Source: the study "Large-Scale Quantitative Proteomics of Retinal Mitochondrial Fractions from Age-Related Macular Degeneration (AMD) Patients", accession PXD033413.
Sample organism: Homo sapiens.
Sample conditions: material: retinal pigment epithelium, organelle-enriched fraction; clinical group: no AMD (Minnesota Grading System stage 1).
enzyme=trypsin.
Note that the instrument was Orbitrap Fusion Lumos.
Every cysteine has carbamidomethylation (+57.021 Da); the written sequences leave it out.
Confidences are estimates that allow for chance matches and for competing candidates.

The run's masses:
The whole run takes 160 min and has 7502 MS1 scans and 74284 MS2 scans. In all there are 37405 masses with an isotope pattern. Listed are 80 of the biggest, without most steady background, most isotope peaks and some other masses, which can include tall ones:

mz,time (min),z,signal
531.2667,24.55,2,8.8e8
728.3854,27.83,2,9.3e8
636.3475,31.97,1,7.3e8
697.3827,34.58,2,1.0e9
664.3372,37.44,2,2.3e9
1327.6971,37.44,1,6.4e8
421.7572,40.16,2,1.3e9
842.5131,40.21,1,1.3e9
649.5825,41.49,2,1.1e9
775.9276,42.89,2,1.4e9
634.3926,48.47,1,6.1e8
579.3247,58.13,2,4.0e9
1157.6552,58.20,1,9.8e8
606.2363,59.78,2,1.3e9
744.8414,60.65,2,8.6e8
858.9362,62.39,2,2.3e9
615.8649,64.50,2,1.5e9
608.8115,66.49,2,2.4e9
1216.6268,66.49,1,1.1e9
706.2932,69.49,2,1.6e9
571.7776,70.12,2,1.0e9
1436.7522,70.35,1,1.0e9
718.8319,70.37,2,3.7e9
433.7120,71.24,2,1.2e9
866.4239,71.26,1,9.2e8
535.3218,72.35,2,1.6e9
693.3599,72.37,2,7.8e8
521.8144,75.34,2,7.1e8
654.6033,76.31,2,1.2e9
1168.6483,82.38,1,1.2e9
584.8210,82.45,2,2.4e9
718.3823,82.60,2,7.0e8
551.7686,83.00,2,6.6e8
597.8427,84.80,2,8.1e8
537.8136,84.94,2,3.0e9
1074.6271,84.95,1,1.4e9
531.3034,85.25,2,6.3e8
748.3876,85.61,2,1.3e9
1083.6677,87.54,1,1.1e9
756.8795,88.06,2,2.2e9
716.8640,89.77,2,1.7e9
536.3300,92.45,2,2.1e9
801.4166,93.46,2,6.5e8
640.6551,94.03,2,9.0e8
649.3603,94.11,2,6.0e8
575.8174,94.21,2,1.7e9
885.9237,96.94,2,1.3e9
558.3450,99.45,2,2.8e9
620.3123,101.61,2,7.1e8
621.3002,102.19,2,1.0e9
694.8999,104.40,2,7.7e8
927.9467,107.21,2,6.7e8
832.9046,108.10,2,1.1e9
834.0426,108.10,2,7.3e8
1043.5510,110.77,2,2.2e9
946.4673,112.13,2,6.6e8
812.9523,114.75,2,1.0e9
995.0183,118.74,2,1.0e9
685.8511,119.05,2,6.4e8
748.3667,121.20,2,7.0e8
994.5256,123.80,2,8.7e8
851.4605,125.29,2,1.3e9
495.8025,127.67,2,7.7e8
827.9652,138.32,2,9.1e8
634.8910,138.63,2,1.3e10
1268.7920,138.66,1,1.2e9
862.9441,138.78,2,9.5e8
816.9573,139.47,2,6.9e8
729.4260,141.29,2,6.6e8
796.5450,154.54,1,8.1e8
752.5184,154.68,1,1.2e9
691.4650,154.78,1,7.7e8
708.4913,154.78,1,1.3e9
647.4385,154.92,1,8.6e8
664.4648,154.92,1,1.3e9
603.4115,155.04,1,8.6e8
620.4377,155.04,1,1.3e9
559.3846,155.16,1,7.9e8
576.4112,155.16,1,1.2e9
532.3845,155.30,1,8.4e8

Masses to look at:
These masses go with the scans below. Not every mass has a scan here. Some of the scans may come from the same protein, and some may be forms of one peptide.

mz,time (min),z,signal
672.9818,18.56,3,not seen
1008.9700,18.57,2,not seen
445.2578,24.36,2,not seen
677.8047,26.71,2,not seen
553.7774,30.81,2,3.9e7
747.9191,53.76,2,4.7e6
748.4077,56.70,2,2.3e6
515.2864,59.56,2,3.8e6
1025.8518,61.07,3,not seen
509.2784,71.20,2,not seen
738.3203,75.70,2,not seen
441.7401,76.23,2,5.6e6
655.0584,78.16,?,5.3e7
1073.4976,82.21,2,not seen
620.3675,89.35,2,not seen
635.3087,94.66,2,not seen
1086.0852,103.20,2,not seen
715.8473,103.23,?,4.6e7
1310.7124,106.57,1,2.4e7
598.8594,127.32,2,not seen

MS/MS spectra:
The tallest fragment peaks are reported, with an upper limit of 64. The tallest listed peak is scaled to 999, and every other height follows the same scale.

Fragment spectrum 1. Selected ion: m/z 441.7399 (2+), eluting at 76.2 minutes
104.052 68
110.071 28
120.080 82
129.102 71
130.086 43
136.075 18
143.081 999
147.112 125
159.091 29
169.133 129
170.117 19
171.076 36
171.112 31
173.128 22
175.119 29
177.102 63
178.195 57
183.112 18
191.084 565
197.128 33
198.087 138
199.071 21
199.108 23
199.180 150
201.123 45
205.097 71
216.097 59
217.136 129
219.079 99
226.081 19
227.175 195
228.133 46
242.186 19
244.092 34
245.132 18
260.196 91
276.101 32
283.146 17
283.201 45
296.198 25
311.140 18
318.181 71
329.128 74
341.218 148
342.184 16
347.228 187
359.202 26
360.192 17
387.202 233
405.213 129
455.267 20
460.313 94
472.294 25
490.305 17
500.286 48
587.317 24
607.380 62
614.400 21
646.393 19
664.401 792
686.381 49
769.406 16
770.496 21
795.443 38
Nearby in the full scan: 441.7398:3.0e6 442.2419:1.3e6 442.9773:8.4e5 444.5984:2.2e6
Call: SMGFLSIK [0.99]
Identified fragments: {"imm(M)": 104.052, "imm(F)": 120.080, "y(1)-H2O": 129.102, "y(1)-NH3": 130.086, "y(1)": 147.112, "a(2)": 191.084, "b(2)": 219.079, "y(2)-H2O": 242.186, "y(2)": 260.196, "b(3)": 276.101, "int GFL": 318.181, "y(3)": 347.228, "int GFLS": 405.213, "y(4)": 460.313, "y(5)": 607.380, "y(6)-H2O": 646.393, "y(6)": 664.401, "y(7)": 795.443}

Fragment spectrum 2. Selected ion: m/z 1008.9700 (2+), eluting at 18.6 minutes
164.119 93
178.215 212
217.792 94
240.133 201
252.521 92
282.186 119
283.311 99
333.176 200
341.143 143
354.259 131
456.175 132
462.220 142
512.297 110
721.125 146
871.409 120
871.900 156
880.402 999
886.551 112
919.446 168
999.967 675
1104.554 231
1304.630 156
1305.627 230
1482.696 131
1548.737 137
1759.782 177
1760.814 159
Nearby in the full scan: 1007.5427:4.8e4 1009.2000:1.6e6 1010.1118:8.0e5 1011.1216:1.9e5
Call: EKPDQDAEGKAEEKEGEK [0.90]
Identified fragments: {"b(2)-H2O": 240.133, "y(3)": 333.176, "int PDQ": 341.143, "int PDQD": 456.175, "y(4)": 462.220, "b(16)++": 871.409, "y(16)-NH3++": 871.900, "y(16)++": 880.402, "y(8)": 919.446, "p-H2O++": 999.967, "y(10)": 1104.554, "y(12)": 1304.630, "y(12) M+1": 1305.627, "y(16)": 1759.782}

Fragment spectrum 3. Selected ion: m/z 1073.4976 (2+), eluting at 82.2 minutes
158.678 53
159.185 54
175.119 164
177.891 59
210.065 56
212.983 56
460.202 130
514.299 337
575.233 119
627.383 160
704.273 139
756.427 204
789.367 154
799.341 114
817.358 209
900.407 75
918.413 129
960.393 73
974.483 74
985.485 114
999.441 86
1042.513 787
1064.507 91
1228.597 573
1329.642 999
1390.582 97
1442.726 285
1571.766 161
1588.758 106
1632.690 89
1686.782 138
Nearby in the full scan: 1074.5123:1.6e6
Call: KTDDDEITWGNDELPIER [0.99]
Identified fragments: {"y(1)": 175.119, "b(4)": 460.202, "y(4)": 514.299, "b(5)": 575.233, "y(5)": 627.383, "b(6)": 704.273, "y(6)": 756.427, "a(7)": 789.367, "b(7)-H2O": 799.341, "b(7)": 817.358, "b(8)": 918.413, "y(8)": 985.485, "y(9)": 1042.513, "p-H2O++": 1064.507, "y(10)": 1228.597, "y(11)": 1329.642, "b(12)": 1390.582, "y(12)": 1442.726, "y(13)": 1571.766, "b(14)": 1632.690, "y(14)": 1686.782}

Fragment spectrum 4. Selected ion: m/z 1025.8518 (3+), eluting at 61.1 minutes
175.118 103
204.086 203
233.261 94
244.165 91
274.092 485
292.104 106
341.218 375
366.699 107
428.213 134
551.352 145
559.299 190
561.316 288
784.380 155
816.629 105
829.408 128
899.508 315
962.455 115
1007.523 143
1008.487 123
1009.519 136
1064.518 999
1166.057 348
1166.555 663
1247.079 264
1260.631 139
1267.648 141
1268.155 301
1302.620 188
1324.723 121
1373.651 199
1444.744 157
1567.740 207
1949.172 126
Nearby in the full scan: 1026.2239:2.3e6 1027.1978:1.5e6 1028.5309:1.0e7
Call: GQLEKPPAPNQAMVVAAAGDACPPQHVPPK [0.60]; else something else [0.40]
Identified fragments: {"y(2)": 244.165, "y(3)": 341.218, "b(4)": 428.213, "int PPQHV": 559.299, "y(8)": 899.508, "y(25)++": 1260.631, "y(12)": 1302.620, "y(13)": 1373.651}

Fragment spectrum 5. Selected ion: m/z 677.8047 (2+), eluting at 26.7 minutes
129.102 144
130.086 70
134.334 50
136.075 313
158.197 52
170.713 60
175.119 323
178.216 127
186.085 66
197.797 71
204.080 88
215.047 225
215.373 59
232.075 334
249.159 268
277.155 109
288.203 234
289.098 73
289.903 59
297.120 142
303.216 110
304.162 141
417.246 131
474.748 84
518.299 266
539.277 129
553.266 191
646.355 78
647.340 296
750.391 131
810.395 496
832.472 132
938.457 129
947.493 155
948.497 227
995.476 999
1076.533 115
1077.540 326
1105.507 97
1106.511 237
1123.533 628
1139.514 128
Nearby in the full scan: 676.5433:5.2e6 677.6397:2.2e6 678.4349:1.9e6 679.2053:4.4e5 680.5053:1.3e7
Call: ACQGQYETIER [0.99]
Identified fragments: {"imm(Y)": 136.075, "y(1)": 175.119, "a(2)": 204.080, "b(2)": 232.075, "int CQ": 289.098, "y(2)": 304.162, "y(3)": 417.246, "y(4)": 518.299, "y(9)-H2O++": 553.266, "y(5)": 647.340, "y(6)": 810.395, "y(7)": 938.457, "y(8)": 995.476, "y(9)-NH3": 1106.511, "y(9)": 1123.533}

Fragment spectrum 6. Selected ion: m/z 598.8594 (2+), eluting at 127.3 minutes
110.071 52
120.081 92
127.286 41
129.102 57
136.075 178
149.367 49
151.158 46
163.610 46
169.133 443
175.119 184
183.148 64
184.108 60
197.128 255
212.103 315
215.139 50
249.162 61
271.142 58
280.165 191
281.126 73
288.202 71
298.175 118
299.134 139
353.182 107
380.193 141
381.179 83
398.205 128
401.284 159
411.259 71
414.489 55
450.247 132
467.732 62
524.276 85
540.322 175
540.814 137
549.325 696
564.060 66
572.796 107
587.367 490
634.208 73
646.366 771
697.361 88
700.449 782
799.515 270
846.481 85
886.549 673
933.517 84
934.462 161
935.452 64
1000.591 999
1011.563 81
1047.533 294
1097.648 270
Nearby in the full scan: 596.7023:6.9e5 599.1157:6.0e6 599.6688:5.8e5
Call: VPNSVLWLLR [0.99]
Identified fragments: {"a(2)": 169.133, "y(1)": 175.119, "int PN-CO": 184.108, "b(2)": 197.128, "int PN": 212.103, "int PNS-H2O": 281.126, "y(2)": 288.202, "int PNS": 299.134, "b(4)-H2O": 380.193, "b(4)-NH3": 381.179, "b(4)": 398.205, "y(3)": 401.284, "y(9)-H2O++": 540.322, "y(9)-NH3++": 540.814, "y(9)++": 549.325, "y(4)": 587.367, "int PNSVLW": 697.361, "y(5)": 700.449, "y(6)": 799.515, "y(7)": 886.549, "y(8)": 1000.591, "y(9)": 1097.648}

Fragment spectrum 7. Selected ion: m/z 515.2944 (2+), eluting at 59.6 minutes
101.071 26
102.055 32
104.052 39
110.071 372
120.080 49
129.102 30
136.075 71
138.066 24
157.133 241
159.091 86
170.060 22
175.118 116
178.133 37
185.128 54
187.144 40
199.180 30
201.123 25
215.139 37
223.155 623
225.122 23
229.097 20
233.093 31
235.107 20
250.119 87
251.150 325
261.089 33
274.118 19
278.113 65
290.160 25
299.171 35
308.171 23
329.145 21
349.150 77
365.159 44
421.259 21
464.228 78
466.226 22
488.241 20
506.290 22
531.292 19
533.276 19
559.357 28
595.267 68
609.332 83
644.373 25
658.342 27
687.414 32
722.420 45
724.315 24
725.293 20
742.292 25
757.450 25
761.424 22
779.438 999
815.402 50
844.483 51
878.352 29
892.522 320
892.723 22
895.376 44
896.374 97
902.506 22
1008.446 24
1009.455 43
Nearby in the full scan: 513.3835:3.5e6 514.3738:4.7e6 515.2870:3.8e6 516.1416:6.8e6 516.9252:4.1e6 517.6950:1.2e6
Call: HIGLFSSLR [0.99]
Identified fragments: {"imm(H)": 110.071, "imm(F)": 120.080, "y(1)": 175.118, "int SL": 201.123, "a(2)": 223.155, "int FS": 235.107, "b(2)": 251.150, "b(3)-H2O": 290.160, "b(3)": 308.171, "b(4)": 421.259, "p-H2O++": 506.290, "y(5)": 609.332, "y(6)": 722.420, "y(7)-H2O": 761.424, "y(7)": 779.438, "y(8)": 892.522}

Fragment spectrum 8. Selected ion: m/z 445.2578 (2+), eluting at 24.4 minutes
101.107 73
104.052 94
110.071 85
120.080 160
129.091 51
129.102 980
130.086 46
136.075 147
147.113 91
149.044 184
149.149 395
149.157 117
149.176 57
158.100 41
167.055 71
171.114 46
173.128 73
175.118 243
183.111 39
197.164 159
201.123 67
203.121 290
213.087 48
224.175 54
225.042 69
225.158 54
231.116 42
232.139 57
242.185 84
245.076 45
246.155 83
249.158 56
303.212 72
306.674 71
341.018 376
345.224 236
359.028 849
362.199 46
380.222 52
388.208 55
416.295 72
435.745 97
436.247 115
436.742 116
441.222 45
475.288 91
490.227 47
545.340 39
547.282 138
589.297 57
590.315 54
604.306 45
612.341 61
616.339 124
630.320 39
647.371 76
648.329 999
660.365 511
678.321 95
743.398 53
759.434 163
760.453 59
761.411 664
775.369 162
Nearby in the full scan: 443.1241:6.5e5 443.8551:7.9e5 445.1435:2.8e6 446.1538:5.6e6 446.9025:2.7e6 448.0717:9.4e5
Call: KLTSDLGR [0.99]
Identified fragments: {"a(1)": 101.107, "y(1)": 175.118, "b(2)-H2O": 224.175, "b(2)-NH3": 225.158, "y(2)": 232.139, "b(2)": 242.185, "y(3)": 345.224, "p-NH3++": 436.742, "y(5)": 547.282, "y(6)-H2O": 630.320, "y(6)": 648.329, "y(7)-H2O": 743.398, "y(7)": 761.411}

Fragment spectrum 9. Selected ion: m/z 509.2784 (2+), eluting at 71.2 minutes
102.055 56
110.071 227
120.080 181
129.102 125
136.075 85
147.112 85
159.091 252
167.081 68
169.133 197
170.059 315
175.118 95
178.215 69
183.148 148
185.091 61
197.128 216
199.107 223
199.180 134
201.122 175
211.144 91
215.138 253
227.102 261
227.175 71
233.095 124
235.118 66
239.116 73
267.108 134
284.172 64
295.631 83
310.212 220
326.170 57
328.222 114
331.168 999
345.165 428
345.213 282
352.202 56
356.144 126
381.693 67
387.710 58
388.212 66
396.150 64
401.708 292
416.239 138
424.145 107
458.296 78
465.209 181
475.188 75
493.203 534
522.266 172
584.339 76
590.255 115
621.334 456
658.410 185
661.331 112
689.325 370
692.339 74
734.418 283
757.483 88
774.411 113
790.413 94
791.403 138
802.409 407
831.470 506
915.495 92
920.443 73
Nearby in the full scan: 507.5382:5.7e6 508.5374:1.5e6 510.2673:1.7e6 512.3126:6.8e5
Call: WPIVYSPR [0.99]
Identified fragments: {"imm(Y)": 136.075, "imm(W)": 159.091, "y(1)": 175.118, "y(7)++": 416.239, "y(4)": 522.266, "y(5)": 621.334, "y(6)": 734.418, "y(7)": 831.470}

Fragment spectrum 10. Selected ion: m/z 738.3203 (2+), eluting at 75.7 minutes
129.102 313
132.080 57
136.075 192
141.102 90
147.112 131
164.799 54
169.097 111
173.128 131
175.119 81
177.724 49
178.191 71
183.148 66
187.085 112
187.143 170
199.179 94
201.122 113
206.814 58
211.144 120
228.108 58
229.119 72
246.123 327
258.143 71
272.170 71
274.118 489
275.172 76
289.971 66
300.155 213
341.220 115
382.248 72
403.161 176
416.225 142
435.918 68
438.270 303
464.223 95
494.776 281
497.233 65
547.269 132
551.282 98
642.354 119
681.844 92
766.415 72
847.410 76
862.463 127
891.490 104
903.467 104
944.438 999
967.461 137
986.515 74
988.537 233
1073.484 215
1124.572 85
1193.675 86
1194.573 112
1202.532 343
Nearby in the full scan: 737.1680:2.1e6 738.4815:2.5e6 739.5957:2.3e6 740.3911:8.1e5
Call: SWEEPNWMGSPR [0.99]
Identified fragments: {"y(1)": 175.119, "a(2)": 246.123, "y(2)": 272.170, "b(2)": 274.118, "b(3)": 403.161, "y(4)": 416.225, "y(5)": 547.269, "y(8)": 944.438, "y(9)": 1073.484, "y(10)": 1202.532}

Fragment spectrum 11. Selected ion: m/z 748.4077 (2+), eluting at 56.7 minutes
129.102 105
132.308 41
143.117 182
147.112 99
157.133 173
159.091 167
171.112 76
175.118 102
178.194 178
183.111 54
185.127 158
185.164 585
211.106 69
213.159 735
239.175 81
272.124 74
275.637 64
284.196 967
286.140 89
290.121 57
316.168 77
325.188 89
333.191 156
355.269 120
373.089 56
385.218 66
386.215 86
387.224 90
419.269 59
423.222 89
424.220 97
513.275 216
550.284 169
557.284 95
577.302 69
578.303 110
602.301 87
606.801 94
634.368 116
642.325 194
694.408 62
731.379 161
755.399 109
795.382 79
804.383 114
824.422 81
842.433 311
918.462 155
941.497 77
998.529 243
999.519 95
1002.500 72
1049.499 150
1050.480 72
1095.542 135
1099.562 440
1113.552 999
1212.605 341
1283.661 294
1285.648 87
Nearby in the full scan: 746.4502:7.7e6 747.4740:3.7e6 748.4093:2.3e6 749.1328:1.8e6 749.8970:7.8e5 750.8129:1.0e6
Call: VLAVN[Deamidated]GVSLEGATHK [0.99]
Identified fragments: {"y(1)-H2O": 129.102, "int AV-CO": 143.117, "y(1)": 147.112, "int LA-CO": 157.133, "int AV": 171.112, "int LA": 185.127, "a(2)": 185.164, "b(2)": 213.159, "int VN[Deamidated]G": 272.124, "b(3)": 284.196, "int AVN[Deamidated]": 286.140, "y(3)": 385.218, "y(5)": 513.275, "y(11)++": 557.284, "y(6)": 642.325, "y(7)": 755.399, "y(8)-H2O": 824.422, "y(8)": 842.433, "y(9)": 941.497, "y(10)": 998.529, "y(11)-H2O": 1095.542, "y(11)": 1113.552, "y(12)": 1212.605, "y(13)": 1283.661}

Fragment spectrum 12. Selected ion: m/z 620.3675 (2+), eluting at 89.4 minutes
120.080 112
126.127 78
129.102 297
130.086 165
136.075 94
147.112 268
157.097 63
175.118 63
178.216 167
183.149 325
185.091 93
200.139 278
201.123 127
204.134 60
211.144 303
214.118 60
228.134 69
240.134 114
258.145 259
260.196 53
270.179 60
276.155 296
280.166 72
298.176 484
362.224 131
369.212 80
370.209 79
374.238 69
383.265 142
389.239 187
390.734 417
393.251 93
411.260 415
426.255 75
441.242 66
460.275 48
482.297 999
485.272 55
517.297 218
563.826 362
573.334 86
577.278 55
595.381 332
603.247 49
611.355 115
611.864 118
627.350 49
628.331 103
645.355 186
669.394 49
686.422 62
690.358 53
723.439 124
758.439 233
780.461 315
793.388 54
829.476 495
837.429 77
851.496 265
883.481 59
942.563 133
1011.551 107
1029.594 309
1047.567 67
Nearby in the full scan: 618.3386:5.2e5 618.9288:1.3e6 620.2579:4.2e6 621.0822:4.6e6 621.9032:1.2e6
Call: NLKEVVPAIEK [0.98]
Identified fragments: {"y(1)-H2O": 129.102, "y(1)-NH3": 130.086, "y(1)": 147.112, "a(2)": 200.139, "b(2)": 228.134, "y(2)-H2O": 258.145, "y(2)": 276.155, "y(3)": 389.239, "b(7)++": 390.734, "b(8)++": 426.255, "y(4)": 460.275, "b(4)": 485.272, "b(7)": 780.461, "b(8)": 851.496}

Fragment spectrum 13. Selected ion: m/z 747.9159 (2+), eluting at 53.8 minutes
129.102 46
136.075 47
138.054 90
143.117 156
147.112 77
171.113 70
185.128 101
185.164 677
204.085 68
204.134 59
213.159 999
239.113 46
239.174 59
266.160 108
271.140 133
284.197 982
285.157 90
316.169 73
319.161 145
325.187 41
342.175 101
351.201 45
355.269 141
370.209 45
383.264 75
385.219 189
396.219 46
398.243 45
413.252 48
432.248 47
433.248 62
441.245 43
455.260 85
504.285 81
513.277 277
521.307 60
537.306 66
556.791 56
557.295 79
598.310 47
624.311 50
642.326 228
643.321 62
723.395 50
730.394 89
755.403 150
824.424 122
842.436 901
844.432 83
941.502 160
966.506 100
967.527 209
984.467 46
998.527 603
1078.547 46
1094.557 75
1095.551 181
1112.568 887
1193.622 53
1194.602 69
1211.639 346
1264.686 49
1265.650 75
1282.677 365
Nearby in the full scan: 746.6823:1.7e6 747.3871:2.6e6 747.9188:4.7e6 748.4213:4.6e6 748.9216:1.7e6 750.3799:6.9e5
Against scan 11, this peptide measures about 0.98 Da lighter. The peaks in common include that scan's y(1), y(3), y(5), y(6), y(7), y(8), y(9) and y(10). Moved by the same mass, divided by the ion's charge: that scan's y(11) to 1112.568, y(11)++ to 556.791, y(13) to 1282.677.
Call: VLAVNGVSLEGATHK [0.99]
Identified fragments: {"y(1)-H2O": 129.102, "int AV-CO": 143.117, "y(1)": 147.112, "int AV": 171.113, "int LA": 185.128, "a(2)": 185.164, "b(2)": 213.159, "int TH": 239.113, "y(2)-H2O": 266.160, "int VNG": 271.140, "b(3)": 284.197, "int AVN": 285.157, "int AVNG": 342.175, "a(4)": 355.269, "int VNGV": 370.209, "b(4)": 383.264, "y(3)": 385.219, "y(5)": 513.277, "b(6)-NH3": 537.306, "y(11)++": 556.791, "y(6)-H2O": 624.311, "y(6)": 642.326, "b(8)-NH3": 723.395, "y(7)": 755.403, "y(8)-H2O": 824.424, "y(8)": 842.436, "y(9)": 941.502, "y(10)": 998.527, "y(11)-H2O": 1094.557, "y(11)-NH3": 1095.551, "y(11)": 1112.568, "y(12)-H2O": 1193.622, "y(12)-NH3": 1194.602, "y(13)-NH3": 1265.650, "y(13)": 1282.677}

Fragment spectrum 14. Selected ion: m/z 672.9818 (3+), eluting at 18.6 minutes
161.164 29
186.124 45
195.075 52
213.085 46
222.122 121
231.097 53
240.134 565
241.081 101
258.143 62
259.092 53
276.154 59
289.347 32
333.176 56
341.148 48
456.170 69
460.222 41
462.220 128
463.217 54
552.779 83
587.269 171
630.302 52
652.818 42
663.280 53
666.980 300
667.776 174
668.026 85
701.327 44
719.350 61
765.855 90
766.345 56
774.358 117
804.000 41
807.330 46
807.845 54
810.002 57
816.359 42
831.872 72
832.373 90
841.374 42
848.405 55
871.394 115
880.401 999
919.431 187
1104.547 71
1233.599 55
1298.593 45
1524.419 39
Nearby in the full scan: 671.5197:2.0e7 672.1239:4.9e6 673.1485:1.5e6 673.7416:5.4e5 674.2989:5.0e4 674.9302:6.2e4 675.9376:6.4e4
Same neutral mass as scan 2, in a different charge state and at about the same time. The peaks in common include scan 2's b(16)++, y(3), y(4), y(8), y(10) and y(16)++.
Call: EKPDQDAEGKAEEKEGEK [0.99]
Identified fragments: {"int GK": 186.124, "int PD": 213.085, "int EE-CO": 231.097, "b(2)-H2O": 240.134, "int EE-H2O": 241.081, "b(2)": 258.143, "int EE": 259.092, "y(2)": 276.154, "y(3)": 333.176, "int PDQD": 456.170, "y(8)++": 460.222, "y(4)": 462.220, "y(10)++": 552.779, "y(16)+++": 587.269, "y(12)++": 652.818, "p-H2O+++": 666.980, "y(13)-H2O++": 701.327, "y(6)": 719.350, "y(14)-NH3++": 765.855, "b(7)-H2O": 766.345, "y(14)++": 774.358, "y(15)++": 831.872, "y(15)++ M+1": 832.373, "y(7)": 848.405, "b(16)++": 871.394, "y(16)++": 880.401, "y(8)": 919.431, "y(10)": 1104.547, "y(11)": 1233.599, "b(12)": 1298.593}

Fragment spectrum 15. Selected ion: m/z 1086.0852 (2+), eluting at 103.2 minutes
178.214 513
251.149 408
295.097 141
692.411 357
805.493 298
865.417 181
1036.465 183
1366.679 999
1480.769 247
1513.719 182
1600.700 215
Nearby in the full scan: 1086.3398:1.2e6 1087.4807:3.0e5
Call: LHSLQLLPIYQTGSLTSDGK [0.60]; else something else [0.40]
Identified fragments: {"b(2)": 251.149, "b(6)": 692.411, "b(7)": 805.493, "y(9)": 865.417, "y(13)": 1366.679}

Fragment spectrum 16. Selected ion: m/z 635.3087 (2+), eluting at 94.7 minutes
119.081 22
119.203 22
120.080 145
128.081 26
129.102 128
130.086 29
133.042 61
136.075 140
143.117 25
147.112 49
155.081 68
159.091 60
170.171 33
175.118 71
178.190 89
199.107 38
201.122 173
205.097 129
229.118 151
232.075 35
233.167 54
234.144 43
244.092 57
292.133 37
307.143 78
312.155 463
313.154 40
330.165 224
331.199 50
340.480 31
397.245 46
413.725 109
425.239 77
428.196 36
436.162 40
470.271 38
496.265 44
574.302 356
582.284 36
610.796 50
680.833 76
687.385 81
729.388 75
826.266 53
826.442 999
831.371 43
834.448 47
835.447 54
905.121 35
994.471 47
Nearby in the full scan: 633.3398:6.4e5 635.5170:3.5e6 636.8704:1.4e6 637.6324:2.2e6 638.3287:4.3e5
Call: FGACFIPGLCK [0.99]
Identified fragments: {"imm(F)": 120.080, "y(1)-H2O": 129.102, "y(1)-NH3": 130.086, "imm(C(cam))": 133.042, "y(1)": 147.112, "b(2)": 205.097, "y(2)": 307.143, "int PGLC": 428.196, "b(4)": 436.162, "y(5)": 574.302, "y(6)": 687.385, "y(7)": 834.448, "y(8)": 994.471}

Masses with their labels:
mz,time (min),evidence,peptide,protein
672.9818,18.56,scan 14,EKPDQDAEGKAEEKEGEK,BASP1
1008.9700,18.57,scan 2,EKPDQDAEGKAEEKEGEK,BASP1
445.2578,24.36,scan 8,KLTSDLGR,RRBP1
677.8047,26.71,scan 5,ACQGQYETIER,TBC1D10A
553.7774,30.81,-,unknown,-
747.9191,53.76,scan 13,VLAVNGVSLEGATHK,PTPN13
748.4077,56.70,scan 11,VLAVN[Deamidated]GVSLEGATHK,PTPN13
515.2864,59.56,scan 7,HIGLFSSLR,PGAP4
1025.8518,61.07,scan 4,GQLEKPPAPNQAMVVAAAGDACPPQHVPPK (uncertain),"TBC1D10A, if the peptide is right"
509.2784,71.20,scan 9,WPIVYSPR,HDAC11
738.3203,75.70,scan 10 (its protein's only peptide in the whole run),SWEEPNWMGSPR,MIEF1 (rests on one peptide)
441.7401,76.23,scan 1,SMGFLSIK,PTPN13
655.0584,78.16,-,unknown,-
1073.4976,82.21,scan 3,KTDDDEITWGNDELPIER,PTPN13
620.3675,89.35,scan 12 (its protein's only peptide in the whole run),NLKEVVPAIEK,SOX13 (rests on one peptide)
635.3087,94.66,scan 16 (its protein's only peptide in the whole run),FGACFIPGLCK,TECPR2 (rests on one peptide)
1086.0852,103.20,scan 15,LHSLQLLPIYQTGSLTSDGK (uncertain),"HPS3, if the peptide is right"
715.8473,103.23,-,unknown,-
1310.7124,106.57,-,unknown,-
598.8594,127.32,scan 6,VPNSVLWLLR,OGT

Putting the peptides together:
- Scans 1, 3, 11 and 13: 3 peptides of Tyrosine-protein phosphatase non-receptor type 13 (PTPN13, Q12923). These scans cover residues 240-247, 1418-1432 and 2143-2160 of its 2485 residues.